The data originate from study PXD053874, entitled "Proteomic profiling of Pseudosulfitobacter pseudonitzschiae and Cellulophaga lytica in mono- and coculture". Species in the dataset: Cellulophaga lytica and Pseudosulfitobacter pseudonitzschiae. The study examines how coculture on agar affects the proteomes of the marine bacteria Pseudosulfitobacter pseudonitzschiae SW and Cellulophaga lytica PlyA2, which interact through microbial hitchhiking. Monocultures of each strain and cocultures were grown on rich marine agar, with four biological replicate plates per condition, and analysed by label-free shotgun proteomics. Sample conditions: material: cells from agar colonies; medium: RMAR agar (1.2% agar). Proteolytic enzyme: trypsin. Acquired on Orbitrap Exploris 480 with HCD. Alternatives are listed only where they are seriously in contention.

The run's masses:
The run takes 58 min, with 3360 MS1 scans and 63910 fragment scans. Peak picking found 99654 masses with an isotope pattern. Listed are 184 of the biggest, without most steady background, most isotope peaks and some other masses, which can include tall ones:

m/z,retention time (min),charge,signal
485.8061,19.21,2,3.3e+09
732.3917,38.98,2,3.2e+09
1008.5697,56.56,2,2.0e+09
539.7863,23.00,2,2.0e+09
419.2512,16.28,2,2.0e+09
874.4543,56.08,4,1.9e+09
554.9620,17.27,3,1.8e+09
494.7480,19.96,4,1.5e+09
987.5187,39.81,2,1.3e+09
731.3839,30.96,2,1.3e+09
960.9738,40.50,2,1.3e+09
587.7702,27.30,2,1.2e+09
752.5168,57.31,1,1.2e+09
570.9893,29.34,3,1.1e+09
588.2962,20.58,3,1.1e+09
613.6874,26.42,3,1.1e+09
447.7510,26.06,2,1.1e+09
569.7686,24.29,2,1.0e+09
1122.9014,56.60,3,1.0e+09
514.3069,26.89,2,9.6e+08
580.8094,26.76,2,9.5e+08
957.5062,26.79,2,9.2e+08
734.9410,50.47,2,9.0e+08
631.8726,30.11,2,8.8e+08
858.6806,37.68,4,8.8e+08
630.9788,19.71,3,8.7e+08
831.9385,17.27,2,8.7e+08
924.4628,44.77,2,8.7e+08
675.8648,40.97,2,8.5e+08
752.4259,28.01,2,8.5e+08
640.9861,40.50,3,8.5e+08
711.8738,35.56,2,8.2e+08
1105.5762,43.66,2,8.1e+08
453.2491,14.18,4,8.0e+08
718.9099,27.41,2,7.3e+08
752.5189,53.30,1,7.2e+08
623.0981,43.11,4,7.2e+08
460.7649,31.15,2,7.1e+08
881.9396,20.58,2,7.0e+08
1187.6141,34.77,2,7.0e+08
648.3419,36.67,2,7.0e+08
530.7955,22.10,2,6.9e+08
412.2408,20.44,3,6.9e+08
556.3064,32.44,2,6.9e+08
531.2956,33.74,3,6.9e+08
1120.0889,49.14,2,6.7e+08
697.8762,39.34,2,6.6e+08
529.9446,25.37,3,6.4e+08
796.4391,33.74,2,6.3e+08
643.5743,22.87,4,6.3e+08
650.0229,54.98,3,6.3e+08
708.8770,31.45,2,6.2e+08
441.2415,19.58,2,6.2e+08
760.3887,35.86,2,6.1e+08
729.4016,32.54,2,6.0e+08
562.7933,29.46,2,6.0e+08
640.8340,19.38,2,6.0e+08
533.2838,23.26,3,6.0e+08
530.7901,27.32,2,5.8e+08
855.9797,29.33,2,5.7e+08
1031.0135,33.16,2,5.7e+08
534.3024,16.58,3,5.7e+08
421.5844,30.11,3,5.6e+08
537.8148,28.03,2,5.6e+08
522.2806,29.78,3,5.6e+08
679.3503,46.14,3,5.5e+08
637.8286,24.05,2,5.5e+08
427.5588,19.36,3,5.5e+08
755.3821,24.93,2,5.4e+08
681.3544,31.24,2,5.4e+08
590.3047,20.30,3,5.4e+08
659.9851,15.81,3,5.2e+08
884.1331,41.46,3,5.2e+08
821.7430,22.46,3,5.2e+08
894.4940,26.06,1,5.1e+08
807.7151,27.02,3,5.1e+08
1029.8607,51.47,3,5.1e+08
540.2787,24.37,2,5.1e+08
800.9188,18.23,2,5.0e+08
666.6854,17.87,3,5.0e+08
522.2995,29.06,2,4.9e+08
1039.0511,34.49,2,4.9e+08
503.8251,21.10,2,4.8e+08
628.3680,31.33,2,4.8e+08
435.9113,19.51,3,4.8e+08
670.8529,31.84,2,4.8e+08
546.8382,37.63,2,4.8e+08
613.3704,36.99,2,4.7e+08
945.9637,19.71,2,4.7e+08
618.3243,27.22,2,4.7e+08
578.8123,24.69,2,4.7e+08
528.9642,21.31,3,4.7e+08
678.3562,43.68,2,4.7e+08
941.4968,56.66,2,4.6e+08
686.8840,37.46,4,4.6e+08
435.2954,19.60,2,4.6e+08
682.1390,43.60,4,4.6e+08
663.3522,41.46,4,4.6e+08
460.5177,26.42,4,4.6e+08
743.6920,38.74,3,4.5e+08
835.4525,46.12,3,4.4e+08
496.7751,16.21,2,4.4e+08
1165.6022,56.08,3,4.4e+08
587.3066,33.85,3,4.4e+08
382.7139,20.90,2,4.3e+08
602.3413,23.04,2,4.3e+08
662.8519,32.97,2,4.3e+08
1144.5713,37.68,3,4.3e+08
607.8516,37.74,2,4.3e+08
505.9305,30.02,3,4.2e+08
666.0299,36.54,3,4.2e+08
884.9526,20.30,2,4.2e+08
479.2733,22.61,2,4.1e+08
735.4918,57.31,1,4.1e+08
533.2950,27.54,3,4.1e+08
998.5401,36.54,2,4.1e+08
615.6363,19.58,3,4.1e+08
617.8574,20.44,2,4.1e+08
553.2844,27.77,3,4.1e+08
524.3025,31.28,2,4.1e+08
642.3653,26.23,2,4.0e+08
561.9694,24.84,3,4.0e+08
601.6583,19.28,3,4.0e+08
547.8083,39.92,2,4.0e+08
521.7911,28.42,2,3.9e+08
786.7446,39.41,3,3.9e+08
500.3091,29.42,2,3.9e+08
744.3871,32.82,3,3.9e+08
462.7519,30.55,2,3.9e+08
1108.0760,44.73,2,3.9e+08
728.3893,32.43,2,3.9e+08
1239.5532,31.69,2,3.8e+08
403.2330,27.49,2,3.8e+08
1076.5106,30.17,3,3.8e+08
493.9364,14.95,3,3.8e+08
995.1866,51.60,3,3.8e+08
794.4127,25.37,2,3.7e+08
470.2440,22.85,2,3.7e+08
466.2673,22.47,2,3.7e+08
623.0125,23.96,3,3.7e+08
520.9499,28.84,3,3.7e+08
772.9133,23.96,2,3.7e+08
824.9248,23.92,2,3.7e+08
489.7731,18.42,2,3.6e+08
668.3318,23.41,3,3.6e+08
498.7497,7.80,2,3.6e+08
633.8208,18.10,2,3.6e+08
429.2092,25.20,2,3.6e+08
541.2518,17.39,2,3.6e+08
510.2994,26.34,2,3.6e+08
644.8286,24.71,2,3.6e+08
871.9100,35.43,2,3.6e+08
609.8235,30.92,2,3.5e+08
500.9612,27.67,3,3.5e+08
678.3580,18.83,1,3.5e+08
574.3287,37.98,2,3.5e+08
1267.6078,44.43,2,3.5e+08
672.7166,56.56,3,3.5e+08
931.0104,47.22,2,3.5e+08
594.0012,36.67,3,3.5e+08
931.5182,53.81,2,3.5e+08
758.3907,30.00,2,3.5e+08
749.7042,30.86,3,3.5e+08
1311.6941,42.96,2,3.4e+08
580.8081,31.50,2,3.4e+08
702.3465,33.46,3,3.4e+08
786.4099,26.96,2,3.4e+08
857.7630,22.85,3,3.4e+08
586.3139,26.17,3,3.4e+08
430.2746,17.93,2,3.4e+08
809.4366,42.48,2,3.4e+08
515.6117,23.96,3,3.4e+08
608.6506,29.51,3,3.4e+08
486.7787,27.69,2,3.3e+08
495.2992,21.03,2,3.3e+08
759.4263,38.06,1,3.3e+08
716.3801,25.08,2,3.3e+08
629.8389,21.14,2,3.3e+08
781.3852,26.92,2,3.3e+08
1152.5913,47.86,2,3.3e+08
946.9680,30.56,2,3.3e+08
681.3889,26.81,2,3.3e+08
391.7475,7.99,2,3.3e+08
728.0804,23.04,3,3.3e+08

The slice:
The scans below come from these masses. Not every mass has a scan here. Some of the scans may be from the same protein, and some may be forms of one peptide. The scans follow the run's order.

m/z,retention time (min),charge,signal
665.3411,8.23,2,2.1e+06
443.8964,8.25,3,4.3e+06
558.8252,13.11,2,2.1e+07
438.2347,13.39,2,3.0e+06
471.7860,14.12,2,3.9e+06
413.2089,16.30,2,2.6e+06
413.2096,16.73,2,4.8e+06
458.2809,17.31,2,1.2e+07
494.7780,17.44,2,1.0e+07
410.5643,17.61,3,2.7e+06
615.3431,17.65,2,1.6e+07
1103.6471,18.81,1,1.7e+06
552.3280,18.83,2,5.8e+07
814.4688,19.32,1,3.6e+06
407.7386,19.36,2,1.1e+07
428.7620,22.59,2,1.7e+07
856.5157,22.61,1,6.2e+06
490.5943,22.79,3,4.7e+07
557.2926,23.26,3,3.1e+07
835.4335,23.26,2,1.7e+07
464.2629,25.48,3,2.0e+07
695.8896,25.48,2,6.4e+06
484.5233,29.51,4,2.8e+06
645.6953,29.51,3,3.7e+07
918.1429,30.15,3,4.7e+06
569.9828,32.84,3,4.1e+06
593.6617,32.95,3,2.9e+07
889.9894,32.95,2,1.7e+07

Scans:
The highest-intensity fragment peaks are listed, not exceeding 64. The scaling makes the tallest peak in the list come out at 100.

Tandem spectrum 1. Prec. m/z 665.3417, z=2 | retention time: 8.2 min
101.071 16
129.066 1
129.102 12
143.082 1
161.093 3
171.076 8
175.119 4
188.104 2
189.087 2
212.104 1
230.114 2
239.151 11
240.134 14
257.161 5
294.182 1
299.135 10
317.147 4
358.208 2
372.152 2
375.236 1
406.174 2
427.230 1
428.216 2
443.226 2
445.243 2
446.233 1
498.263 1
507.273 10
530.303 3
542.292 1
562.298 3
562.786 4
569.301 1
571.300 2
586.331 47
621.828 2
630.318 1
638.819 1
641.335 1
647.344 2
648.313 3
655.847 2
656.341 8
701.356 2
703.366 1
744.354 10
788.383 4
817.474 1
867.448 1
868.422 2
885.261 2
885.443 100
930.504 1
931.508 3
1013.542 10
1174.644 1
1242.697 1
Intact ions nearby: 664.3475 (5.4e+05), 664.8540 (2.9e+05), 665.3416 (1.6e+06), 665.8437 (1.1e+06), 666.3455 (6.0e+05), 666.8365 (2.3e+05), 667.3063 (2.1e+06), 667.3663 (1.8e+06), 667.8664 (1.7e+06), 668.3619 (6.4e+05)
Peak identities:
* 175.119 = y1+ +R
* 375.236 = y3+ +SI
* 586.331 = y5+ +PN
* 701.356 = y6+ +D
* 788.383 = y7+ +S
* 885.443 = y8+ +P
* 443.226 = y8++
* 1013.542 = y9+ +K
* 507.273 = y9++
* 571.300 = y10++ +Q
* 621.828 = y11++ +T
* 189.087 = b2+ +ST
* 317.147 = b3+ +Q
* 445.243 = b4+ +K
* 542.292 = b5+ +P
* 744.354 = b7+ +SD
* 358.208 = y3-NH3+
* 569.301 = y5-NH3+
* 868.422 = y8-NH3+
* 498.263 = y9-H2O++
* 562.298 = y10-H2O++
* 562.786 = y10-NH3++
* 171.076 = b2-H2O+
* 299.135 = b3-H2O+
* 427.230 = b4-H2O+
* 428.216 = b4-NH3+
* 161.093 = a2+
* 656.341 = p-H2O++
* 212.104 = PN internal
* 230.114 = TQ internal
* 257.161 = QK internal
* 101.071 = imm(Q)
Putative peptide: STQKPSDPNSIR (confidence 99%)
Protein: RNA-binding S4 domain protein (Celly_0830, F0RCX5)

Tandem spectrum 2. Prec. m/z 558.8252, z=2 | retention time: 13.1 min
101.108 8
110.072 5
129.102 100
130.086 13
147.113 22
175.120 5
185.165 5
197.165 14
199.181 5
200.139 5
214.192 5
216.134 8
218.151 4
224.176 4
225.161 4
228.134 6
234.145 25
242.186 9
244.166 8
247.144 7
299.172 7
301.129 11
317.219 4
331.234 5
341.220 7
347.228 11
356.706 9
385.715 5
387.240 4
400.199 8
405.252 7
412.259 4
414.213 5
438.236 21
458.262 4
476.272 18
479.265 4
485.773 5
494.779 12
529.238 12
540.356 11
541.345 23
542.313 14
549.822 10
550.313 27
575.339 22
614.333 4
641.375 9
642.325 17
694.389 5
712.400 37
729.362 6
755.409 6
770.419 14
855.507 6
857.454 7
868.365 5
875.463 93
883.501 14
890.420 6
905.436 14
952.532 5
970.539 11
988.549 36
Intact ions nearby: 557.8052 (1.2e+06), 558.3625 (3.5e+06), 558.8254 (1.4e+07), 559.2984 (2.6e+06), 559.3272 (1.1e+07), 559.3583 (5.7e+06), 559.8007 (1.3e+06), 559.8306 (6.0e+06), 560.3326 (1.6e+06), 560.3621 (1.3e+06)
Peak identities:
* 147.113 = y1+ +K
* 234.145 = y2+ +S
* 347.228 = y3+ +L
* 476.272 = y4+ +E
* 575.339 = y5+ +V
* 712.400 = y6+ +H
* 356.706 = y6++
* 875.463 = y7+ +Y
* 438.236 = y7++
* 988.549 = y8+ +I
* 494.779 = y8++
* 242.186 = b2+ +KI
* 405.252 = b3+ +Y
* 542.313 = b4+ +H
* 641.375 = b5+ +V
* 770.419 = b6+ +E
* 385.715 = b6++
* 883.501 = b7+ +L
* 970.539 = b8+ +S
* 485.773 = b8++
* 129.102 = y1-H2O+
* 130.086 = y1-NH3+
* 216.134 = y2-H2O+
* 458.262 = y4-H2O+
* 694.389 = y6-H2O+
* 857.454 = y7-H2O+
* 224.176 = b2-H2O+
* 225.161 = b2-NH3+
* 387.240 = b3-H2O+
* 952.532 = b8-H2O+
* 101.108 = a1+
* 214.192 = a2+
* 855.507 = a7+
* 549.822 = p-H2O++
* 550.313 = p-NH3++
* 301.129 = YH internal
* 400.199 = YHV internal
* 414.213 = IYH internal
* 479.265 = HVEL internal
* 529.238 = YHVE internal
* 110.072 = imm(H)
Putative peptide: KIYHVELSK (confidence 99%)
Protein: RNA-binding S4 domain protein (Celly_0830, F0RCX5)

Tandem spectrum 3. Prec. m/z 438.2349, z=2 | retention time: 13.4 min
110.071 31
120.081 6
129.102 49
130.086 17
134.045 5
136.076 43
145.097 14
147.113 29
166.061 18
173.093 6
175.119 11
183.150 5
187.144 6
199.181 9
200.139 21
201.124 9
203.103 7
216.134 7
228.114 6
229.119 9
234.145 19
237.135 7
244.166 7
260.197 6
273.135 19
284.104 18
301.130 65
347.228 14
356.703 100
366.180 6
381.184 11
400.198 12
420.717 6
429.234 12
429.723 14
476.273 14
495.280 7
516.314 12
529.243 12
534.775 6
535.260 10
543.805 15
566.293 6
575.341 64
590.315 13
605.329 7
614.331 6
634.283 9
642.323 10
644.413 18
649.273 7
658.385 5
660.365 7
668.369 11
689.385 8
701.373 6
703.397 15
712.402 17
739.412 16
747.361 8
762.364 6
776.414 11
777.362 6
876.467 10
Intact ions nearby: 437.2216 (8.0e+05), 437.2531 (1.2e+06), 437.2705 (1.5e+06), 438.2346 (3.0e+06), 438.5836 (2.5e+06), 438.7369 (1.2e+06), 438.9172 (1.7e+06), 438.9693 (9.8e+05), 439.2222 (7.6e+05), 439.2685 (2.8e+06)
Against scan 2, the neutral mass is about 241.18 Da lighter. Shared peaks include scan 2's y1+, y2+, y3+, y4+, y5+, y6+ and y6++. Moved by the same mass: that scan's b4+ to 301.130 (b2+ here), b5+ to 400.198 (b3+ here), b6+ to 529.243 (b4+ here), b7+ to 642.323 (b5+ here).
Peak identities:
* 147.113 = y1+ +K
* 234.145 = y2+ +S
* 347.228 = y3+ +L
* 476.273 = y4+ +E
* 575.341 = y5+ +V
* 712.402 = y6+ +H
* 356.703 = y6++
* 301.130 = b2+ +YH
* 400.198 = b3+ +V
* 529.243 = b4+ +E
* 642.323 = b5+ +L
* 129.102 = y1-H2O+
* 130.086 = y1-NH3+
* 216.134 = y2-H2O+
* 273.135 = a2+
* 614.331 = a5+
* 429.234 = p-H2O++
* 429.723 = p-NH3++
* 201.124 = LS internal
* 229.119 = VE internal
* 237.135 = HV internal
* 366.180 = HVE internal
* 110.071 = imm(H)
* 136.076 = imm(Y)
Putative peptide: YHVELSK (confidence 99%)
Protein: RNA-binding S4 domain protein (Celly_0830, F0RCX5)

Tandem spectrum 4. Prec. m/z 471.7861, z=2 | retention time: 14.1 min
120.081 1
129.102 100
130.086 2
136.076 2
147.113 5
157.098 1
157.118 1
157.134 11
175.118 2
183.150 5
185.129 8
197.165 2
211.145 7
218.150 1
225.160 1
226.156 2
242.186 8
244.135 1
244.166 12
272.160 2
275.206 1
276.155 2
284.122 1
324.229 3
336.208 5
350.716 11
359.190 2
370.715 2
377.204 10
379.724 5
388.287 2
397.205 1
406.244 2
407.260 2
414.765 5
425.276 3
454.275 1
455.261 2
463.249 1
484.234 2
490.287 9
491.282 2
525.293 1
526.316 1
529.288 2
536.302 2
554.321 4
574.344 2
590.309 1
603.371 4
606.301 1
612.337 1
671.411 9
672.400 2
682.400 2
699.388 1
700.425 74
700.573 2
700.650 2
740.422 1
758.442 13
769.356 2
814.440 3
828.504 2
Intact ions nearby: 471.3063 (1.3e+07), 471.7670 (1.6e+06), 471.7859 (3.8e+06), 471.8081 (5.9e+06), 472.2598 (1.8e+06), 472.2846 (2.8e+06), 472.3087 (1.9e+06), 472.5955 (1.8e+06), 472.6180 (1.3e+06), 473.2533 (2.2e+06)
Peak identities:
* 147.113 = y1+ +K
* 275.206 = y2+ +K
* 388.287 = y3+ +L
* 671.411 = y6+ +PAD
* 336.208 = y6++
* 758.442 = y7+ +S
* 379.724 = y7++
* 185.129 = b2+ +AL
* 272.160 = b3+ +S
* 129.102 = y1-H2O+
* 130.086 = y1-NH3+
* 740.422 = y7-H2O+
* 370.715 = y7-H2O++
* 157.134 = a2+
* 244.166 = a3+
* 284.122 = PAD internal
* 397.205 = PADL internal
Putative peptide: ALSPADLKK (confidence 99%)
Protein: RNA-binding S4 domain protein (Celly_0830, F0RCX5)

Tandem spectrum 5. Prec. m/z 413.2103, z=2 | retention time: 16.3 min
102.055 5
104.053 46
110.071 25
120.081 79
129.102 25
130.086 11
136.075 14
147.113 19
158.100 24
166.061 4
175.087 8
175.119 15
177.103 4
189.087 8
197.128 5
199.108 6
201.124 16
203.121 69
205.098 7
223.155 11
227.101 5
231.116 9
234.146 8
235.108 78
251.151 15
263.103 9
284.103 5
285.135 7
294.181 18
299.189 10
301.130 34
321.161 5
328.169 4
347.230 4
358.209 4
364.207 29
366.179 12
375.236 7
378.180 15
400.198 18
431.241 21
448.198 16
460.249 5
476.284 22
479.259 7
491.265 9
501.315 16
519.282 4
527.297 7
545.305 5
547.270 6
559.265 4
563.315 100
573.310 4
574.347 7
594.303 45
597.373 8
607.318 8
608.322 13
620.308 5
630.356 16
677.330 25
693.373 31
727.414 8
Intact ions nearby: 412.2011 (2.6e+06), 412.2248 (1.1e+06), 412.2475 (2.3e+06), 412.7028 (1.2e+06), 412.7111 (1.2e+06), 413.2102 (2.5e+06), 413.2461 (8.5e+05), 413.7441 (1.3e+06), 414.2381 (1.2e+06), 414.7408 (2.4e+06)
Peak identities:
* 175.119 = y1+ +R
* 375.236 = y3+ +TV
* 476.284 = y4+ +T
* 563.315 = y5+ +S
* 263.103 = b2+ +DF
* 358.209 = y3-NH3+
* 545.305 = y5-H2O+
* 235.108 = a2+
* 120.081 = imm(F)
Putative peptide: DFSTTVR (confidence 95%)
Protein: RNA-binding S4 domain protein (Celly_0830, F0RCX5)

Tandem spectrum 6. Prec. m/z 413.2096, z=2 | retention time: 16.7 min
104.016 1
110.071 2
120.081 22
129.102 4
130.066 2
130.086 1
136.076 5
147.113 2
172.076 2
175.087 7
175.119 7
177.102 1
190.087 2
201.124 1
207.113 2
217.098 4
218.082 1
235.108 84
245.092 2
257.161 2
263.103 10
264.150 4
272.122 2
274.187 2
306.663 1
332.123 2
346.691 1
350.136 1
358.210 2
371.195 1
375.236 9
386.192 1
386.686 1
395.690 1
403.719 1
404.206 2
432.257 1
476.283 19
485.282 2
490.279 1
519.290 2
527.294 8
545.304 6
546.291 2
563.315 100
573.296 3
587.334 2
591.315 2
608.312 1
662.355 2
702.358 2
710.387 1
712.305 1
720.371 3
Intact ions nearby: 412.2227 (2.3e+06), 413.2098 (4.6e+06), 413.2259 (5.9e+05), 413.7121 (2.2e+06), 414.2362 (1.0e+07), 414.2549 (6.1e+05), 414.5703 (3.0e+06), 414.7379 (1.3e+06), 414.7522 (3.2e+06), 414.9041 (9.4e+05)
Same precursor as scan 5 and at about the same time. The peaks in common include scan 5's b2+, y1+, y3+, y4+ and y5+.
Peak identities:
* 175.119 = y1+ +R
* 274.187 = y2+ +V
* 375.236 = y3+ +T
* 476.283 = y4+ +T
* 563.315 = y5+ +S
* 710.387 = y6+ +F
* 263.103 = b2+ +DF
* 350.136 = b3+ +S
* 257.161 = y2-NH3+
* 358.210 = y3-NH3+
* 545.304 = y5-H2O+
* 546.291 = y5-NH3+
* 346.691 = y6-H2O++
* 245.092 = b2-H2O+
* 332.123 = b3-H2O+
* 235.108 = a2+
* 404.206 = p-H2O++
* 201.124 = TV internal
* 120.081 = imm(F)
Putative peptide: DFSTTVR (confidence 99%)
Protein: RNA-binding S4 domain protein (Celly_0830, F0RCX5)

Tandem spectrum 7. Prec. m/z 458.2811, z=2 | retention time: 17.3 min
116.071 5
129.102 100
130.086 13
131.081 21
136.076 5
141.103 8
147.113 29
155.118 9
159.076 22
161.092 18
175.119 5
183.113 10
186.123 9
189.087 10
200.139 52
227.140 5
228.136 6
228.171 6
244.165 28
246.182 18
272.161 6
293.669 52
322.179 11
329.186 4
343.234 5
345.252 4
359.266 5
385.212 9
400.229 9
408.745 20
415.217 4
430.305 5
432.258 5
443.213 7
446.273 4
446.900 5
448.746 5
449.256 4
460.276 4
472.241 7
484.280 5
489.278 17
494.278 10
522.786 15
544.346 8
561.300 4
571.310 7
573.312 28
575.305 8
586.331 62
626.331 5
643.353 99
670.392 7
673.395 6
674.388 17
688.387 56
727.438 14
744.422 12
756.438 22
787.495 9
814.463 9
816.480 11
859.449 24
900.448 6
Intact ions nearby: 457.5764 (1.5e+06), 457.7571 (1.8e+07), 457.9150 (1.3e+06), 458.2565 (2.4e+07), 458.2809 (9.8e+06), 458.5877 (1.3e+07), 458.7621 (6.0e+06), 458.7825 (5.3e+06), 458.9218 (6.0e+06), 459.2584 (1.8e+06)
Peak identities:
* 147.113 = y1+ +K
* 246.182 = y2+ +V
* 345.252 = y3+ +V
* 460.276 = y4+ +D
* 575.305 = y5+ +D
* 688.387 = y6+ +L
* 816.480 = y7+ +K
* 408.745 = y7++
* 228.171 = b2+ +VK
* 571.310 = b5+ +LDD
* 129.102 = y1-H2O+
* 130.086 = y1-NH3+
* 400.229 = y7-NH3++
Putative peptide: VKLDDVVK (confidence 99%)
Protein: RNA-binding S4 domain protein (Celly_0830, F0RCX5)
Apparently also in the isolation window: NITGKDAENALVK, charge 3, m/z 458.25; its peaks: b2+ 228.136, y3+ 359.266, y4+ 430.305, y5+ 544.346, y7+ 744.422, y8+ 859.449

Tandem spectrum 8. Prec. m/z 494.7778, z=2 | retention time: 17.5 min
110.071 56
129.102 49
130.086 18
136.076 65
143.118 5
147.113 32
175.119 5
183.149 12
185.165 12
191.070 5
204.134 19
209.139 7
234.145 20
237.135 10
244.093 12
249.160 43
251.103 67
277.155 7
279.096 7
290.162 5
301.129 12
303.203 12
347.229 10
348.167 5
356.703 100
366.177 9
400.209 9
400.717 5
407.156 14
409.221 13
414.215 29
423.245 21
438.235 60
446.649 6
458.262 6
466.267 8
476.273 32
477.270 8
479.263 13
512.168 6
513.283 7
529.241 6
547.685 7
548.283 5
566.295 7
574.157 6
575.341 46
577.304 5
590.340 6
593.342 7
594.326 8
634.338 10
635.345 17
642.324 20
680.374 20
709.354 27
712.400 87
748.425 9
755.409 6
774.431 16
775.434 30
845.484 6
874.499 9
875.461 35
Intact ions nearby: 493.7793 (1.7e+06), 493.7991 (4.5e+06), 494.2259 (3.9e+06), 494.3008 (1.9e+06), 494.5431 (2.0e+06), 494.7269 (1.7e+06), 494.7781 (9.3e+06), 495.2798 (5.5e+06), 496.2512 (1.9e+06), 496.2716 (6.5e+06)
Relative to scan 3, the neutral mass is about 113.09 Da heavier. The peaks in common include that scan's y1+, y2+, y3+, y4+, y5+, y6+ and y6++. Moved by the same mass: scan 3's b2+ to 414.215 (b3+ here), b3+ to 513.283 (b4+ here), b4+ to 642.324 (b5+ here), b5+ to 755.409 (b6+ here).
Peak identities:
* 147.113 = y1+ +K
* 234.145 = y2+ +S
* 347.229 = y3+ +L
* 476.273 = y4+ +E
* 575.341 = y5+ +V
* 712.400 = y6+ +H
* 356.703 = y6++
* 875.461 = y7+ +Y
* 438.235 = y7++
* 277.155 = b2+ +IY
* 414.215 = b3+ +H
* 513.283 = b4+ +V
* 642.324 = b5+ +E
* 755.409 = b6+ +L
* 129.102 = y1-H2O+
* 130.086 = y1-NH3+
* 458.262 = y4-H2O+
* 249.160 = a2+
* 209.139 = HV-CO internal
* 237.135 = HV internal
* 301.129 = YH internal
* 348.167 = HVE-H2O internal
* 366.177 = HVE internal
* 479.263 = HVEL internal
* 529.241 = YHVE internal
* 110.071 = imm(H)
* 136.076 = imm(Y)
Putative peptide: IYHVELSK (confidence 99%)
Protein: RNA-binding S4 domain protein (Celly_0830, F0RCX5)
Apparently also in the isolation window: DYDQYVGK, charge 2, m/z 494.23; its peaks: y2+ 204.134, b2+ 279.096, y3+ 303.203, y4+ 466.267, y5+ 594.326, y6+ 709.354

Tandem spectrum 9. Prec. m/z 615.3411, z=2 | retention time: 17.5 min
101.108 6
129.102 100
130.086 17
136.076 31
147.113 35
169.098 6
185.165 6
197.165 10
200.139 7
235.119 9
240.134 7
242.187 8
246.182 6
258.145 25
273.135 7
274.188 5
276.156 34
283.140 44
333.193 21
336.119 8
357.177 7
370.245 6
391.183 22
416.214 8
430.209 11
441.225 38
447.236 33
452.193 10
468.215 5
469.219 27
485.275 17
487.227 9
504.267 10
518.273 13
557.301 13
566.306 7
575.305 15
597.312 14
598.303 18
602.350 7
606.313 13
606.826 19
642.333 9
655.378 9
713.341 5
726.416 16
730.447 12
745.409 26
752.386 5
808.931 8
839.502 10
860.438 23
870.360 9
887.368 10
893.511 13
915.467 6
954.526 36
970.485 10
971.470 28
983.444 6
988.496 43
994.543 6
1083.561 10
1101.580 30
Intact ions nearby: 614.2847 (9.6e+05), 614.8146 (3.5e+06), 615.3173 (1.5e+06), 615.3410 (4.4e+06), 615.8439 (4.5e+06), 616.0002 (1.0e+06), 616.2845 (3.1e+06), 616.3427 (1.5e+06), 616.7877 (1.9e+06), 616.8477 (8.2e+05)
Peak identities:
* 147.113 = y1+ +K
* 276.156 = y2+ +E
* 391.183 = y3+ +D
* 504.267 = y4+ +I
* 575.305 = y5+ +A
* 745.409 = y7+ +GL
* 860.438 = y8+ +D
* 988.496 = y9+ +Q
* 1101.580 = y10+ +I
* 242.187 = b2+ +KI
* 370.245 = b3+ +Q
* 485.275 = b4+ +D
* 655.378 = b6+ +GL
* 726.416 = b7+ +A
* 839.502 = b8+ +I
* 954.526 = b9+ +D
* 1083.561 = b10+ +E
* 129.102 = y1-H2O+
* 130.086 = y1-NH3+
* 258.145 = y2-H2O+
* 970.485 = y9-H2O+
* 971.470 = y9-NH3+
* 101.108 = a1+
* 606.826 = p-NH3++
* 357.177 = IQD internal
Putative peptide: KIQDGLAIDEK (confidence 99%)
Protein: RNA-binding S4 domain protein (Celly_0830, F0RCX5)

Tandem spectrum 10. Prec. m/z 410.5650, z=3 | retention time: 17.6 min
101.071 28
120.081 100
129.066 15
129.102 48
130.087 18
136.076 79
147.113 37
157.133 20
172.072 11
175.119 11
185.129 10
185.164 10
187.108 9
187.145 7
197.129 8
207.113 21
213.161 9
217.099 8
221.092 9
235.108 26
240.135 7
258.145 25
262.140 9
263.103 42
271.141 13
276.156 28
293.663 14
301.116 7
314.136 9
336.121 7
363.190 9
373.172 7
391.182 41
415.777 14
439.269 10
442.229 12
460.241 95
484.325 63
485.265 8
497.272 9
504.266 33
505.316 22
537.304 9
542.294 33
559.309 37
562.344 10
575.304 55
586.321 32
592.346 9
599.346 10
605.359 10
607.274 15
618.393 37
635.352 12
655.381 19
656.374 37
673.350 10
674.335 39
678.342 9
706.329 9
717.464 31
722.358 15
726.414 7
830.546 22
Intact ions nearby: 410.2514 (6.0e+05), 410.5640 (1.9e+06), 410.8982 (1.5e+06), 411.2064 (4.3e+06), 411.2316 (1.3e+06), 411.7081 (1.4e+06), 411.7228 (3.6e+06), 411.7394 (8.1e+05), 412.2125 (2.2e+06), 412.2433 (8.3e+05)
The same neutral mass as scan 9, in a different charge state and at about the same time. Shared peaks include scan 9's b6+, b7+, y1+, y2+, y3+, y4+ and y5+.
Peak identities:
* 147.113 = y1+ +K
* 276.156 = y2+ +E
* 391.182 = y3+ +D
* 504.266 = y4+ +I
* 575.304 = y5+ +A
* 542.294 = b5+
* 655.381 = b6+ +L
* 726.414 = b7+ +A
* 129.102 = y1-H2O+
* 130.087 = y1-NH3+
* 258.145 = y2-H2O+
* 373.172 = y3-H2O+
* 301.116 = QDG internal
* 101.071 = imm(Q)
Putative peptide: KIQDGLAIDEK (confidence 99%)
Protein: RNA-binding S4 domain protein (Celly_0830, F0RCX5)
Apparently also in the isolation window: FDVPTDK, charge 2, m/z 411.20; its peaks: y2+ 262.140, b2+ 263.103, y3+ 363.190, y4+ 460.241, y5+ 559.309, y6+ 674.335

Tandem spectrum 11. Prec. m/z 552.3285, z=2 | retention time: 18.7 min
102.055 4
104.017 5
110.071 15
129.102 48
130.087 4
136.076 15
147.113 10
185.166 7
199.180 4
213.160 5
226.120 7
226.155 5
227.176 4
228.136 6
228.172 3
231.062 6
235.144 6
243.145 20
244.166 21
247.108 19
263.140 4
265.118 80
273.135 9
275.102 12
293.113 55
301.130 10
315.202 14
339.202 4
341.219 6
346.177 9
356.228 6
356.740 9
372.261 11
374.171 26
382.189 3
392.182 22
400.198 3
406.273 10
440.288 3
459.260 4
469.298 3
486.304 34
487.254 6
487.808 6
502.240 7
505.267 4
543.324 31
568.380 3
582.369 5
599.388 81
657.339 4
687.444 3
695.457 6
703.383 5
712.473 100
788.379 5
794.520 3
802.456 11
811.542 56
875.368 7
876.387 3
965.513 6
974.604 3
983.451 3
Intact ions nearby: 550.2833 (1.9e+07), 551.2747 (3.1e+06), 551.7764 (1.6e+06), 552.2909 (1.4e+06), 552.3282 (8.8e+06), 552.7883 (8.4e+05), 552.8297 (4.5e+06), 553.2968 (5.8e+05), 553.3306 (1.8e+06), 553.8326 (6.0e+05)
Peak identities:
* 147.113 = y1+ +K
* 244.166 = y2+ +P
* 372.261 = y3+ +K
* 486.304 = y4+ +N
* 599.388 = y5+ +L
* 712.473 = y6+ +L
* 356.740 = y6++
* 811.542 = y7+ +V
* 406.273 = y7++
* 974.604 = y8+ +Y
* 487.808 = y8++
* 293.113 = b2+ +EY
* 392.182 = b3+ +V
* 505.267 = b4+ +L
* 129.102 = y1-H2O+
* 130.087 = y1-NH3+
* 226.155 = y2-H2O+
* 235.144 = y4-NH3++
* 794.520 = y7-NH3+
* 275.102 = b2-H2O+
* 374.171 = b3-H2O+
* 487.254 = b4-H2O+
* 102.055 = a1+
* 265.118 = a2+
* 543.324 = p-H2O++
* 185.166 = VL-CO internal
* 199.180 = LL-CO internal
* 213.160 = VL internal
* 227.176 = LL internal
* 228.136 = LN internal
* 243.145 = NK internal
* 263.140 = YV internal
* 341.219 = LLN internal
* 356.228 = LNK internal
* 440.288 = VLLN internal
* 136.076 = imm(Y)
Putative peptide: EYVLLNKPK (confidence 99%)
Protein: RNA-binding S4 domain protein (Celly_0830, F0RCX5)

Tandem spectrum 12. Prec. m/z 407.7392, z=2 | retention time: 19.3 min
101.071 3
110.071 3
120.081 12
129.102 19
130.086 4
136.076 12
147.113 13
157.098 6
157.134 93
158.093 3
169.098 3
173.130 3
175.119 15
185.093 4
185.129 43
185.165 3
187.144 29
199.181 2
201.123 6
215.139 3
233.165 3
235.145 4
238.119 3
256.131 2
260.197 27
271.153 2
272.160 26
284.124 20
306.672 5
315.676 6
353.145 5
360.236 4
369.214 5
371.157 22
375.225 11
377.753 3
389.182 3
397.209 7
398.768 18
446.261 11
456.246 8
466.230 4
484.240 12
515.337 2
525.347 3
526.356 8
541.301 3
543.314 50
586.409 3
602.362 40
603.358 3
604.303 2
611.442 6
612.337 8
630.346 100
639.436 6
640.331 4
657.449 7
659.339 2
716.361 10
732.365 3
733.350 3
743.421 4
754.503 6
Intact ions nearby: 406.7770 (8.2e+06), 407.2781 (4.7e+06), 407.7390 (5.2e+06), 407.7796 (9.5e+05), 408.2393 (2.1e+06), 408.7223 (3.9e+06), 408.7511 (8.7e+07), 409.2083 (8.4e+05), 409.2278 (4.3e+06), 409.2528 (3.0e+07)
Relative to scan 4, this peptide measures about 128.09 Da lighter. The peaks in common include scan 4's b2+, b3+ and y1+. Moved by the same mass, divided by the ion's charge: that scan's y3+ to 260.197 (y2+ here), y6+ to 543.314 (y5+ here), y7+ to 630.346 (y6+ here), y7++ to 315.676 (y6++ here).
Peak identities:
* 147.113 = y1+ +K
* 260.197 = y2+ +L
* 375.225 = y3+ +D
* 446.261 = y4+ +A
* 543.314 = y5+ +P
* 630.346 = y6+ +S
* 315.676 = y6++
* 185.129 = b2+ +AL
* 272.160 = b3+ +S
* 369.214 = b4+ +P
* 129.102 = y1-H2O+
* 130.086 = y1-NH3+
* 612.337 = y6-H2O+
* 306.672 = y6-H2O++
* 157.134 = a2+
* 157.098 = SP-CO internal
* 169.098 = PA internal
* 173.130 = LS-CO internal
* 185.093 = SP internal
* 201.123 = LS internal
* 238.119 = SPA-H2O internal
* 256.131 = SPA internal
* 284.124 = PAD internal
* 371.157 = SPAD internal
* 397.209 = PADL internal
Putative peptide: ALSPADLK (confidence 99%)
Protein: RNA-binding S4 domain protein (Celly_0830, F0RCX5)

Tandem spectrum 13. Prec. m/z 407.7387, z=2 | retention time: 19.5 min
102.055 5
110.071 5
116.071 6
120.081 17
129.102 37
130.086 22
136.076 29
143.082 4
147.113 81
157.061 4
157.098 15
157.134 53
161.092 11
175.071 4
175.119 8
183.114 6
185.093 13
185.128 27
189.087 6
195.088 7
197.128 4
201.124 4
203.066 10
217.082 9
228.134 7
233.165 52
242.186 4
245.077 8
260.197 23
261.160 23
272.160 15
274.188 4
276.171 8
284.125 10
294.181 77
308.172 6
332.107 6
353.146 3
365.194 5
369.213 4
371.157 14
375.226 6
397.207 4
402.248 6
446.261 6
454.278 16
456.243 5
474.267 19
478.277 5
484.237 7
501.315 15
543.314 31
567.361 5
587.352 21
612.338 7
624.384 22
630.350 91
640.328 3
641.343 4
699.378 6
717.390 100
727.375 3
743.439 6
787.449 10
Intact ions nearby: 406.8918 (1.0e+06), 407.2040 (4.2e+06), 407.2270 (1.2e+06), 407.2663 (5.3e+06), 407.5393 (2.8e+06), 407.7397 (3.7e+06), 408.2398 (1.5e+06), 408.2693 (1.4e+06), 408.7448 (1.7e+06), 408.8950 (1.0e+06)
Same precursor as scan 12 and at about the same time. Shared peaks include scan 12's b3+, b4+, y1+, y2+, y3+, y4+, y5+ and y6+.
Peak identities:
* 147.113 = y1+ +K
* 260.197 = y2+ +L
* 375.226 = y3+ +D
* 446.261 = y4+ +A
* 543.314 = y5+ +P
* 630.350 = y6+ +S
* 185.128 = b2+ +AL
* 272.160 = b3+ +S
* 369.213 = b4+ +P
* 129.102 = y1-H2O+
* 130.086 = y1-NH3+
* 242.186 = y2-H2O+
* 612.338 = y6-H2O+
* 157.134 = a2+
* 284.125 = PAD internal
* 371.157 = SPAD internal
* 397.207 = PADL internal
Putative peptide: ALSPADLK (confidence 99%)
Protein: RNA-binding S4 domain protein (Celly_0830, F0RCX5)

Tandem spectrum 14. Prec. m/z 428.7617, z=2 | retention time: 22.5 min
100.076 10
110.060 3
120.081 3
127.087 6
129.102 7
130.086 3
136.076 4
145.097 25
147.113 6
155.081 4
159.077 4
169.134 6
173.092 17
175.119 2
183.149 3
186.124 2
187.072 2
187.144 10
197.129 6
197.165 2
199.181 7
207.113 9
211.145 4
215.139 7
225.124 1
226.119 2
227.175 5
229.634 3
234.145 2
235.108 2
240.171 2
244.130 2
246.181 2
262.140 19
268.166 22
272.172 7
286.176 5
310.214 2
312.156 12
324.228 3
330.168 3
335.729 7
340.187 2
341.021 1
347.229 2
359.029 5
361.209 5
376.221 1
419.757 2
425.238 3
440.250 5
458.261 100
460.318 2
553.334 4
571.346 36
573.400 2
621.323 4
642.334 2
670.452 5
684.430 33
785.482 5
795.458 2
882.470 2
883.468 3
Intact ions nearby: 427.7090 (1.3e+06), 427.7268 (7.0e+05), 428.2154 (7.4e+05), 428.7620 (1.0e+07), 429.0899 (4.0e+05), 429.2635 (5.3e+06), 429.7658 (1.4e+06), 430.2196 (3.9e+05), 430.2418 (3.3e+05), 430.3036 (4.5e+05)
Peak identities:
* 147.113 = y1+ +K
* 262.140 = y2+ +D
* 361.209 = y3+ +V
* 458.261 = y4+ +P
* 229.634 = y4++
* 571.346 = y5+ +L
* 684.430 = y6+ +L
* 785.482 = y7+ +T
* 173.092 = b2+ +AT
* 286.176 = b3+ +L
* 129.102 = y1-H2O+
* 130.086 = y1-NH3+
* 244.130 = y2-H2O+
* 440.250 = y4-H2O+
* 553.334 = y5-H2O+
* 155.081 = b2-H2O+
* 268.166 = b3-H2O+
* 145.097 = a2+
* 419.757 = p-H2O++
* 169.134 = PV-CO internal
* 183.149 = LP-CO internal
* 187.144 = TL-CO internal
* 197.129 = PV internal
* 199.181 = LL-CO internal
* 211.145 = LP internal
* 215.139 = TL internal
* 227.175 = LL internal
* 310.214 = LPV internal
* 312.156 = PVD internal
* 324.228 = LLP internal
* 425.238 = LPVD internal
Putative peptide: ATLLPVDK (confidence 99%)
Protein: RNA-binding S4 domain protein (Celly_0830, F0RCX5)

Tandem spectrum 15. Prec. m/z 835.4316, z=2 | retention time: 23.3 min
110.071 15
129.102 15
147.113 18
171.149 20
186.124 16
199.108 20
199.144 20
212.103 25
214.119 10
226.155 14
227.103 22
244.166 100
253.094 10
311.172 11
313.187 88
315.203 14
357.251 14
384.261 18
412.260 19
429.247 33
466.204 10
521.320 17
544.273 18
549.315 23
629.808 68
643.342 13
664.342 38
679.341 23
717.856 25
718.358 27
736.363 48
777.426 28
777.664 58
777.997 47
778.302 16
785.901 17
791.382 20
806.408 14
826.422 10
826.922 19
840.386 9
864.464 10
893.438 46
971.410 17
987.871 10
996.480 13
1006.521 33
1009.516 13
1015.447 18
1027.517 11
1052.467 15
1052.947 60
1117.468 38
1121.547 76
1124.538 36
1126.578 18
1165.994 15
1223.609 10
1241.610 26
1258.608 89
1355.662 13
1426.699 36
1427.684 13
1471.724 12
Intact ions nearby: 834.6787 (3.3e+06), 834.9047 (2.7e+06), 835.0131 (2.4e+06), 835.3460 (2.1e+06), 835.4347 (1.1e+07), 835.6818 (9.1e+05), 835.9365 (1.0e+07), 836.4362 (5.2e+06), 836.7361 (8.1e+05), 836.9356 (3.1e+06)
Peak identities:
* 147.113 = y1+ +K
* 244.166 = y2+ +P
* 315.203 = y3+ +A
* 429.247 = y4+ +N
* 544.273 = y5+ +D
* 643.342 = y6+ +V
* 806.408 = y7+ +Y
* 893.438 = y8+ +S
* 1006.521 = y9+ +I
* 1121.547 = y10+ +D
* 1258.608 = y11+ +H
* 629.808 = y11++
* 679.341 = y12++ +V
* 1471.724 = y13+ +N
* 736.363 = y13++
* 785.901 = y14++ +V
* 199.144 = b2+ +VV
* 313.187 = b3+ +N
* 412.260 = b4+ +V
* 549.315 = b5+ +H
* 664.342 = b6+ +D
* 777.426 = b7+ +I
* 864.464 = b8+ +S
* 1027.517 = b9+ +Y
* 1241.610 = b11+ +VD
* 1355.662 = b12+ +N
* 1426.699 = b13+ +A
* 129.102 = y1-H2O+
* 226.155 = y2-H2O+
* 1009.516 = b9-H2O+
* 1223.609 = b11-H2O+
* 171.149 = a2+
* 384.261 = a4+
* 521.320 = a5+
* 826.422 = p-H2O++
* 826.922 = p-NH3++
* 186.124 = VN-CO internal
* 214.119 = VN internal
* 253.094 = HD internal
* 466.204 = NVHD internal
* 110.071 = imm(H)
Putative peptide: VVNVHDISYVDNAPK (confidence 99%)
Protein: RNA-binding S4 domain protein (Celly_0830, F0RCX5)

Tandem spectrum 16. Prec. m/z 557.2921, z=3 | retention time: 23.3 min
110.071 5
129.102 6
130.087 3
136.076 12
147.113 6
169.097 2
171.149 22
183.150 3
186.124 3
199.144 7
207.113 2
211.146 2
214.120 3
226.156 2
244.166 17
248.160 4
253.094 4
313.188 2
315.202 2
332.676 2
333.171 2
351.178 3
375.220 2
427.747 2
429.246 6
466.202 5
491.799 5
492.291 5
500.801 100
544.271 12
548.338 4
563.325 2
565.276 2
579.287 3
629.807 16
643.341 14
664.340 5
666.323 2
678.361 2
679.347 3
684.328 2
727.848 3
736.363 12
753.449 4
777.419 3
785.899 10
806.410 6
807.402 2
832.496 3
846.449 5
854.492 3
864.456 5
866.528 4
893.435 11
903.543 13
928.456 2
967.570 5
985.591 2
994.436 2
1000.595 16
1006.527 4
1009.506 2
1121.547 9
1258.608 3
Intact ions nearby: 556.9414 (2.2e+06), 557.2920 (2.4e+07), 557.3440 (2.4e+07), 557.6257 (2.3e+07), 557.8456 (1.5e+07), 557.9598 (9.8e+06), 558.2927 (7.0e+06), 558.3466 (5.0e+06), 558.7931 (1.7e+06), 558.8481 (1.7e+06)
Same neutral mass as scan 15, in a different charge state and at about the same time. Recurring here: that scan's y8+, y9+, y10+, y11+, y11++, y12++, y13++ and y14++.
Peak identities:
* 147.113 = y1+ +K
* 244.166 = y2+ +P
* 315.202 = y3+ +A
* 429.246 = y4+ +N
* 544.271 = y5+ +D
* 643.341 = y6+ +V
* 806.410 = y7+ +Y
* 893.435 = y8+ +S
* 1006.527 = y9+ +I
* 1121.547 = y10+ +D
* 1258.608 = y11+ +H
* 629.807 = y11++
* 679.347 = y12++ +V
* 736.363 = y13++ +N
* 785.899 = y14++ +V
* 199.144 = b2+ +VV
* 313.188 = b3+ +N
* 664.340 = b6+ +VHD
* 332.676 = b6++
* 777.419 = b7+ +I
* 864.456 = b8+ +S
* 129.102 = y1-H2O+
* 130.087 = y1-NH3+
* 226.156 = y2-H2O+
* 727.848 = y13-NH3++
* 846.449 = b8-H2O+
* 1009.506 = b9-H2O+
* 171.149 = a2+
* 169.097 = AP internal
* 186.124 = VN-CO internal
* 214.120 = VN internal
* 253.094 = HD internal
* 351.178 = NVH internal
* 466.202 = NVHD internal
* 110.071 = imm(H)
* 136.076 = imm(Y)
Putative peptide: VVNVHDISYVDNAPK (confidence 99%)
Protein: RNA-binding S4 domain protein (Celly_0830, F0RCX5)

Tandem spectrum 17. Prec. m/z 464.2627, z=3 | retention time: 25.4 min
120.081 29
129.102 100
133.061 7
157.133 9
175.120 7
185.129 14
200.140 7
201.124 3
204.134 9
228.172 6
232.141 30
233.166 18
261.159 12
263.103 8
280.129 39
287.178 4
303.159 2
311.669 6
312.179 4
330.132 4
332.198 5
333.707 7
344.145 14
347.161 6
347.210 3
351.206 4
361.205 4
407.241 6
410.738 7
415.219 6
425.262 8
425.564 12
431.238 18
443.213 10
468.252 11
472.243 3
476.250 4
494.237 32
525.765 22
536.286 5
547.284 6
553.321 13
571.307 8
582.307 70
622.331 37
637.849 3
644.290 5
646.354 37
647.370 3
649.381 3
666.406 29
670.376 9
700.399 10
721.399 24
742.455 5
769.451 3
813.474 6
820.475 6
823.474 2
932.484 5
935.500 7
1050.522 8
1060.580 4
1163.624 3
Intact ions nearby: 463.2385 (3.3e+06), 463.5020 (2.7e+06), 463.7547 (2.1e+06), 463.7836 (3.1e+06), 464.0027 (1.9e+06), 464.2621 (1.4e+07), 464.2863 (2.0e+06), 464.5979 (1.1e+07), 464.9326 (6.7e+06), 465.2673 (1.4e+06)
Relative to scan 7, this peptide measures about 475.22 Da heavier. The peaks in common include that scan's b2+ and b5+. Moved by the same mass: that scan's y1+ to 622.331 (y5+ here), y2+ to 721.399 (y6+ here), y3+ to 820.475 (y7+ here), y4+ to 935.500 (y8+ here), y5+ to 1050.522 (y9+ here).
Peak identities:
* 175.120 = y1+ +R
* 232.141 = y2+ +G
* 494.237 = y4+ +FD
* 622.331 = y5+ +K
* 311.669 = y5++
* 721.399 = y6+ +V
* 361.205 = y6++
* 820.475 = y7+ +V
* 410.738 = y7++
* 935.500 = y8+ +D
* 468.252 = y8++
* 1050.522 = y9+ +D
* 525.765 = y9++
* 582.307 = y10++ +L
* 646.354 = y11++ +K
* 431.238 = y11+++
* 228.172 = b2+ +VK
* 571.307 = b5+ +LDD
* 670.376 = b6+ +V
* 769.451 = b7+ +V
* 303.159 = y5-NH3++
* 263.103 = FD internal
* 330.132 = DDV internal
* 344.145 = LDD internal
* 443.213 = LDDV internal
* 472.243 = KLDD internal
* 120.081 = imm(F)
Putative peptide: VKLDDVVKFDGR (confidence 99%)
Protein: RNA-binding S4 domain protein (Celly_0830, F0RCX5)
Apparently also in the isolation window: LFLQIHR, charge 2, m/z 463.78; its peaks: b2+ 261.159, y2+ 312.179, y3+ 425.262, y4+ 553.321, y5+ 666.406, y6+ 813.474

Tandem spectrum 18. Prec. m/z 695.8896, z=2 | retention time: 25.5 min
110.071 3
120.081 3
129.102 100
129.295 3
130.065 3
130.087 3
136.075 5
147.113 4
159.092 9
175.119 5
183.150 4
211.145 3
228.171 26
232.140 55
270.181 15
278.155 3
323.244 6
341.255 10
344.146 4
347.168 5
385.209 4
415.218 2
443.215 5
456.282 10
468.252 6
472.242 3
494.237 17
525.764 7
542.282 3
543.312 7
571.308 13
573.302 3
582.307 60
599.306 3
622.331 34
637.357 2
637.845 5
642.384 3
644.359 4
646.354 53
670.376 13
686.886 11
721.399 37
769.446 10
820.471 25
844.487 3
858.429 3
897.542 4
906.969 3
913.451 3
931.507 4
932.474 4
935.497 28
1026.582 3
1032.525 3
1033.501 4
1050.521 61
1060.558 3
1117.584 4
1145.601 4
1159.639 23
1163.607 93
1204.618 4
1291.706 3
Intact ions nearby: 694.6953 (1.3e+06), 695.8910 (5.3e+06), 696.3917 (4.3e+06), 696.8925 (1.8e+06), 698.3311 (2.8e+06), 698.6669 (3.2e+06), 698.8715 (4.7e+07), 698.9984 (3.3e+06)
Same neutral mass as scan 17, at another charge and at about the same time. Recurring here: scan 17's y6+, y7+, y8+, y8++, y9+, y9++, y10++ and y11++.
Peak identities:
* 175.119 = y1+ +R
* 232.140 = y2+ +G
* 347.168 = y3+ +D
* 494.237 = y4+ +F
* 622.331 = y5+ +K
* 721.399 = y6+ +V
* 820.471 = y7+ +V
* 935.497 = y8+ +D
* 468.252 = y8++
* 1050.521 = y9+ +D
* 525.764 = y9++
* 1163.607 = y10+ +L
* 582.307 = y10++
* 1291.706 = y11+ +K
* 646.354 = y11++
* 228.171 = b2+ +VK
* 341.255 = b3+ +L
* 456.282 = b4+ +D
* 571.308 = b5+ +D
* 670.376 = b6+ +V
* 769.446 = b7+ +V
* 897.542 = b8+ +K
* 1159.639 = b10+ +FD
* 1033.501 = y9-NH3+
* 1145.601 = y10-H2O+
* 573.302 = y10-H2O++
* 637.845 = y11-NH3++
* 211.145 = b2-NH3+
* 323.244 = b3-H2O+
* 543.312 = a5+
* 642.384 = a6+
* 686.886 = p-H2O++
* 344.146 = LDD internal
* 443.215 = LDDV internal
* 472.242 = KLDD internal
* 120.081 = imm(F)
Putative peptide: VKLDDVVKFDGR (confidence 99%)
Protein: RNA-binding S4 domain protein (Celly_0830, F0RCX5)

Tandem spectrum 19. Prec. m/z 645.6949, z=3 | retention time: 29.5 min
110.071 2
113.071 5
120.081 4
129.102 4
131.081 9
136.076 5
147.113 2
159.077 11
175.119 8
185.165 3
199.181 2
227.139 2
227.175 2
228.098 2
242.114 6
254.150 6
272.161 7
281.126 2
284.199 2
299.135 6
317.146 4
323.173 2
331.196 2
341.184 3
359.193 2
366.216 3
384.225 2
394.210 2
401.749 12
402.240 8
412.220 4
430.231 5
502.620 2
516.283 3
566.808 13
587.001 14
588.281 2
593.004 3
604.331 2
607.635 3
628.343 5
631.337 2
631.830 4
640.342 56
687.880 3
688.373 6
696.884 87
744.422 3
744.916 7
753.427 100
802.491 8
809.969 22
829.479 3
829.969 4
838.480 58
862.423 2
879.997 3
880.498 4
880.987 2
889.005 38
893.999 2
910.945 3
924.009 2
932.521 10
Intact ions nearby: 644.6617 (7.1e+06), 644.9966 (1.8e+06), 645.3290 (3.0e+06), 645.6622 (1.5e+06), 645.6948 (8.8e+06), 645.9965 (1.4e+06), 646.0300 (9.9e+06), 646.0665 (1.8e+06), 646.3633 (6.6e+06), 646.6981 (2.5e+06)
Peak identities:
* 175.119 = y1+ +R
* 802.491 = y6+
* 401.749 = y6++
* 516.283 = y8++ +ND
* 566.808 = y9++ +T
* 640.342 = y10++ +F
* 696.884 = y11++ +L
* 753.427 = y12++ +L
* 809.969 = y13++ +L
* 838.480 = y14++ +G
* 889.005 = y15++ +T
* 593.004 = y15+++
* 932.521 = y16++ +S
* 159.077 = b2+ +AS
* 317.146 = b4+ +TG
* 430.231 = b5+ +L
* 880.987 = b16++
* 631.830 = y10-NH3++
* 687.880 = y11-H2O++
* 688.373 = y11-NH3++
* 744.422 = y12-H2O++
* 744.916 = y12-NH3++
* 829.479 = y14-H2O++
* 829.969 = y14-NH3++
* 879.997 = y15-H2O++
* 880.498 = y15-NH3++
* 924.009 = y16-NH3++
* 242.114 = b3-H2O+
* 299.135 = b4-H2O+
* 412.220 = b5-H2O+
* 131.081 = a2+
* 199.181 = LL-CO internal
* 227.175 = LL internal
* 254.150 = TGL-H2O internal
* 272.161 = TGL internal
* 284.199 = GLL internal
* 359.193 = STGL internal
* 120.081 = imm(F)
Putative peptide: ASTGLLLFTNDKELTRR (confidence 99%)
Protein: RNA-binding S4 domain protein (Celly_0830, F0RCX5)

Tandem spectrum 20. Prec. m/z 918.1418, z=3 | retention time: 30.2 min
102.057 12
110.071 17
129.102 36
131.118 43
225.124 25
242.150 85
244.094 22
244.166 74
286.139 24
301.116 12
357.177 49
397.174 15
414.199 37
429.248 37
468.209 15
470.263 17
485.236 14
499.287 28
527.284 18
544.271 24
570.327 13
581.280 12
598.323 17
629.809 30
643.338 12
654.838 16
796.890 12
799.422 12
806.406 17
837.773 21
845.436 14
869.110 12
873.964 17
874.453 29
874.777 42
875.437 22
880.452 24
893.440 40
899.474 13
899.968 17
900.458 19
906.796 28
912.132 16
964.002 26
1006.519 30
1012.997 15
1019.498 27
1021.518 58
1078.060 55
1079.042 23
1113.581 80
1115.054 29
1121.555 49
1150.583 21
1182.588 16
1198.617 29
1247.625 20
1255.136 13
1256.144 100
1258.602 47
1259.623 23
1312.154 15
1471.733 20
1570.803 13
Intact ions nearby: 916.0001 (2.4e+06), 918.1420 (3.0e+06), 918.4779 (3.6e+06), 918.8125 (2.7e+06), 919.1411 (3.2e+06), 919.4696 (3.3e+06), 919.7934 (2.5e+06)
Against scan 16, this peptide measures about 1082.55 Da heavier. Shared peaks include scan 16's y5+, y6+, y7+, y8+, y9+, y10+, y11+ and y11++. Shifted by that mass, divided by the ion's charge: that scan's b6++ to 873.964 (b16++ here).
Peak identities:
* 244.166 = y2+ +PK
* 429.248 = y4+ +NA
* 544.271 = y5+ +D
* 643.338 = y6+ +V
* 806.406 = y7+ +Y
* 893.440 = y8+ +S
* 1006.519 = y9+ +I
* 1121.555 = y10+ +D
* 1258.602 = y11+ +H
* 629.809 = y11++
* 1471.733 = y13+ +NV
* 1570.803 = y14+ +V
* 899.474 = y16++ +KV
* 964.002 = y17++ +E
* 1021.518 = y18++ +D
* 1078.060 = y19++ +I
* 1113.581 = y20++ +A
* 1198.617 = y22++ +GL
* 799.422 = y22+++
* 1256.144 = y23++ +D
* 880.452 = y24+++ +Q
* 242.150 = b2+ +IQ
* 357.177 = b3+ +D
* 414.199 = b4+ +G
* 527.284 = b5+ +L
* 598.323 = b6+ +A
* 873.964 = b16++
* 1255.136 = b23++
* 129.102 = y1-H2O+
* 875.437 = y8-H2O+
* 1012.997 = y18-NH3++
* 1247.625 = y23-NH3++
* 225.124 = b2-NH3+
* 397.174 = b4-NH3+
* 499.287 = a5+
* 570.327 = a6+
* 912.132 = p-H2O+++
* 244.094 = QD internal
* 286.139 = DGL internal
* 301.116 = QDG internal
* 102.057 = imm(E)
* 110.071 = imm(H)
* 899.968 = y16++ isotope
Putative peptide: IQDGLAIDEKVVNVHDISYVDNAPK (confidence 99%)
Protein: RNA-binding S4 domain protein (Celly_0830, F0RCX5)

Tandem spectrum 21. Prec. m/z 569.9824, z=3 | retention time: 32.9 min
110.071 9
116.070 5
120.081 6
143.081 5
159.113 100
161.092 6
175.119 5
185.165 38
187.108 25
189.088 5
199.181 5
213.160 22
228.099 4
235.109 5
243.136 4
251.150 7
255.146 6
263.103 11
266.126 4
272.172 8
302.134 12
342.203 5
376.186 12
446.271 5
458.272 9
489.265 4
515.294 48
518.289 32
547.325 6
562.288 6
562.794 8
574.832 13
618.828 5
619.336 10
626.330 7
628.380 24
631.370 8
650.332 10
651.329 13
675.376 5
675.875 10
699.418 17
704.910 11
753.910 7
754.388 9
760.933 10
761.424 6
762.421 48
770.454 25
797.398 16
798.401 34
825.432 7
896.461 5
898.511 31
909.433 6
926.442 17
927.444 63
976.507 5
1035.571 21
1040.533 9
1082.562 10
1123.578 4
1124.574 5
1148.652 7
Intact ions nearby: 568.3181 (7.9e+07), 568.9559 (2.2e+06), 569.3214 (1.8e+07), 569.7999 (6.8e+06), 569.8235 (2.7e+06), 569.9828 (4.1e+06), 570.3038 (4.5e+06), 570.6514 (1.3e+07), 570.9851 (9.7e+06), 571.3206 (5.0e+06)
Peak identities:
* 175.119 = y1+ +R
* 518.289 = y4+ +ELT
* 761.424 = y6+ +DK
* 976.507 = y8+ +TN
* 1123.578 = y9+ +F
* 562.288 = y9++
* 618.828 = y10++ +L
* 675.376 = y11++ +L
* 189.088 = b2+ +ST
* 628.380 = y5-H2O+
* 228.099 = b3-H2O+
* 161.092 = a2+
* 120.081 = imm(F)
* 562.794 = y9++ isotope
* 1124.574 = y9+ isotope
Putative peptide: STGLLLFTNDKELTR (confidence 90%)
Protein: RNA-binding S4 domain protein (Celly_0830, F0RCX5)

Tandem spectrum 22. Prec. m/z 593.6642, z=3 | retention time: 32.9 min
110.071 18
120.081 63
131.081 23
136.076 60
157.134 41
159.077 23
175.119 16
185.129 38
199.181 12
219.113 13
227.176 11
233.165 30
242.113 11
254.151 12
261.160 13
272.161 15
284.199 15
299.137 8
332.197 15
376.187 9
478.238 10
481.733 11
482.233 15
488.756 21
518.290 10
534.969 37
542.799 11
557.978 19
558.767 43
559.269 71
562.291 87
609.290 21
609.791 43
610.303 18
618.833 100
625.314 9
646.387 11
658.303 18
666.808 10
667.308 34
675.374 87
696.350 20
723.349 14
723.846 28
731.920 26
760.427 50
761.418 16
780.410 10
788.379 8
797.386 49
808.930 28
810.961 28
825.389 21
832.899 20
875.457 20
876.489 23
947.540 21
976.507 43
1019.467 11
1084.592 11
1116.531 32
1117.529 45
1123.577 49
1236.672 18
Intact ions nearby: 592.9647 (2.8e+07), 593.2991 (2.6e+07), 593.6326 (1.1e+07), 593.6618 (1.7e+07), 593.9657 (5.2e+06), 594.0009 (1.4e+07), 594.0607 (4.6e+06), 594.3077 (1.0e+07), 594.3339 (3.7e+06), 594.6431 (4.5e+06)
Against scan 21, the neutral mass is about 71.05 Da heavier. The peaks in common include that scan's y1+, y4+, y6+, y8+, y9+, y9++, y10++ and y11++.
Peak identities:
* 175.119 = y1+ +R
* 518.290 = y4+ +ELT
* 646.387 = y5+ +K
* 761.418 = y6+ +D
* 875.457 = y7+ +N
* 976.507 = y8+ +T
* 488.756 = y8++
* 1123.577 = y9+ +F
* 562.291 = y9++
* 1236.672 = y10+ +L
* 618.833 = y10++
* 675.374 = y11++ +L
* 731.920 = y12++ +L
* 760.427 = y13++ +G
* 810.961 = y14++ +T
* 159.077 = b2+ +AS
* 242.113 = b3-H2O+
* 299.137 = b4-H2O+
* 131.081 = a2+
* 199.181 = LL-CO internal
* 227.176 = LL internal
* 233.165 = LF-CO internal
* 254.151 = TGL-H2O internal
* 261.160 = LF internal
* 272.161 = TGL internal
* 284.199 = GLL internal
* 120.081 = imm(F)
Putative peptide: ASTGLLLFTNDKELTR (confidence 99%)
Protein: RNA-binding S4 domain protein (Celly_0830, F0RCX5)
Apparently also in the isolation window: IAFLDTPGHEAFTAMR, charge 3, m/z 592.97; its peaks: b2+ 185.129, b3+ 332.197, y5+ 625.314, y6+ 696.350, y7+ 825.389, y9+ 1019.467, y10+ 1116.531

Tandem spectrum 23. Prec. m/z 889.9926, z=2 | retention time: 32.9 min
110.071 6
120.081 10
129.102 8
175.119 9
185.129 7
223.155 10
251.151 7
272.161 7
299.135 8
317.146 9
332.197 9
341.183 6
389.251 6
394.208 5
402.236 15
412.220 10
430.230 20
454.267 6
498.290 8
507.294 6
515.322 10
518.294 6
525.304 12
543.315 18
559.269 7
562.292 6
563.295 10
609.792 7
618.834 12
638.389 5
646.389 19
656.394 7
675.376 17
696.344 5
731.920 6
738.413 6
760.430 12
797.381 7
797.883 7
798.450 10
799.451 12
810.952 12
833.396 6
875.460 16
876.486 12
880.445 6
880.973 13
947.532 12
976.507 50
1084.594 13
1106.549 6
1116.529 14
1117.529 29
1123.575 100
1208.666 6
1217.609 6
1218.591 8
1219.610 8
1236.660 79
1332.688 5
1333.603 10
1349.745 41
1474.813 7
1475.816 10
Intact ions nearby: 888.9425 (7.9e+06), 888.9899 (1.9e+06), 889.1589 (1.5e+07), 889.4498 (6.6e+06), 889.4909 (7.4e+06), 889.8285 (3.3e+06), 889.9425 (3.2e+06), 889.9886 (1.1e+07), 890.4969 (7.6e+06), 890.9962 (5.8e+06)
The same neutral mass as scan 22, in a different charge state and at about the same time. Recurring here: scan 22's y9+, y9++, y10+, y10++, y11++, y12++, y13++ and y14++.
Peak identities:
* 175.119 = y1+ +R
* 389.251 = y3+ +LT
* 518.294 = y4+ +E
* 646.389 = y5+ +K
* 875.460 = y7+ +ND
* 976.507 = y8+ +T
* 1123.575 = y9+ +F
* 562.292 = y9++
* 1236.660 = y10+ +L
* 618.834 = y10++
* 1349.745 = y11+ +L
* 675.376 = y11++
* 731.920 = y12++ +L
* 760.430 = y13++ +G
* 810.952 = y14++ +T
* 317.146 = b4+
* 430.230 = b5+ +L
* 543.315 = b6+ +L
* 656.394 = b7+ +L
* 1106.549 = y9-NH3+
* 299.135 = b4-H2O+
* 412.220 = b5-H2O+
* 525.304 = b6-H2O+
* 638.389 = b7-H2O+
* 402.236 = a5+
* 515.322 = a6+
* 272.161 = TGL internal
* 120.081 = imm(F)
Putative peptide: ASTGLLLFTNDKELTR (confidence 99%)
Protein: RNA-binding S4 domain protein (Celly_0830, F0RCX5)

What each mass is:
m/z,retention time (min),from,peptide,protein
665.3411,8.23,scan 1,STQKPSDPNSIR,RNA-binding S4 domain protein (F0RCX5)
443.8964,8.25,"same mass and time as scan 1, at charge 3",STQKPSDPNSIR,RNA-binding S4 domain protein (F0RCX5)
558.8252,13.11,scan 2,KIYHVELSK,RNA-binding S4 domain protein (F0RCX5)
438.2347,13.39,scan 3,YHVELSK,RNA-binding S4 domain protein (F0RCX5)
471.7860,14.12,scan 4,ALSPADLKK,RNA-binding S4 domain protein (F0RCX5)
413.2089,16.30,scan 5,DFSTTVR,RNA-binding S4 domain protein (F0RCX5)
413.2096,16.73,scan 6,DFSTTVR,RNA-binding S4 domain protein (F0RCX5)
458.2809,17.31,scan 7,VKLDDVVK,RNA-binding S4 domain protein (F0RCX5)
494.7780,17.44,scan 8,IYHVELSK,RNA-binding S4 domain protein (F0RCX5)
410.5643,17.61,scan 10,KIQDGLAIDEK,RNA-binding S4 domain protein (F0RCX5)
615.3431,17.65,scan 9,KIQDGLAIDEK,RNA-binding S4 domain protein (F0RCX5)
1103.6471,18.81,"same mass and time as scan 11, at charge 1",EYVLLNKPK,RNA-binding S4 domain protein (F0RCX5)
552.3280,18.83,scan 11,EYVLLNKPK,RNA-binding S4 domain protein (F0RCX5)
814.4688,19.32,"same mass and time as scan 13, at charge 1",ALSPADLK,RNA-binding S4 domain protein (F0RCX5)
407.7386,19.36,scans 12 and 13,ALSPADLK,RNA-binding S4 domain protein (F0RCX5)
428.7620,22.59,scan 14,ATLLPVDK,RNA-binding S4 domain protein (F0RCX5)
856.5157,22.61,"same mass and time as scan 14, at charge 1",ATLLPVDK,RNA-binding S4 domain protein (F0RCX5)
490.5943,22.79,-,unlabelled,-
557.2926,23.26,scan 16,VVNVHDISYVDNAPK,RNA-binding S4 domain protein (F0RCX5)
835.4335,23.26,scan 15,VVNVHDISYVDNAPK,RNA-binding S4 domain protein (F0RCX5)
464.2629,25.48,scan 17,VKLDDVVKFDGR,RNA-binding S4 domain protein (F0RCX5)
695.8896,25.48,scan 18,VKLDDVVKFDGR,RNA-binding S4 domain protein (F0RCX5)
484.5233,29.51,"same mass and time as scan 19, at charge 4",ASTGLLLFTNDKELTRR,RNA-binding S4 domain protein (F0RCX5)
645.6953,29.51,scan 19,ASTGLLLFTNDKELTRR,RNA-binding S4 domain protein (F0RCX5)
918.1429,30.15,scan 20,IQDGLAIDEKVVNVHDISYVDNAPK,RNA-binding S4 domain protein (F0RCX5)
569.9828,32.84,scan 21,STGLLLFTNDKELTR,RNA-binding S4 domain protein (F0RCX5)
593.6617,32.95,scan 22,ASTGLLLFTNDKELTR,RNA-binding S4 domain protein (F0RCX5)
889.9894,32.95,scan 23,ASTGLLLFTNDKELTR,RNA-binding S4 domain protein (F0RCX5)

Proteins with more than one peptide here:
- Scans 1, 2, 3, 4, 5, 6, 7, 8, 9, 10, 11, 12, 13, 14, 15, 16, 17, 18, 19, 20, 21, 22 and 23: 17 peptides of RNA-binding S4 domain protein (Celly_0830, F0RCX5). These scans cover residues 33-44, 83-94, 102-117, 135-142, 146-162 and 172-214 of its 276 residues.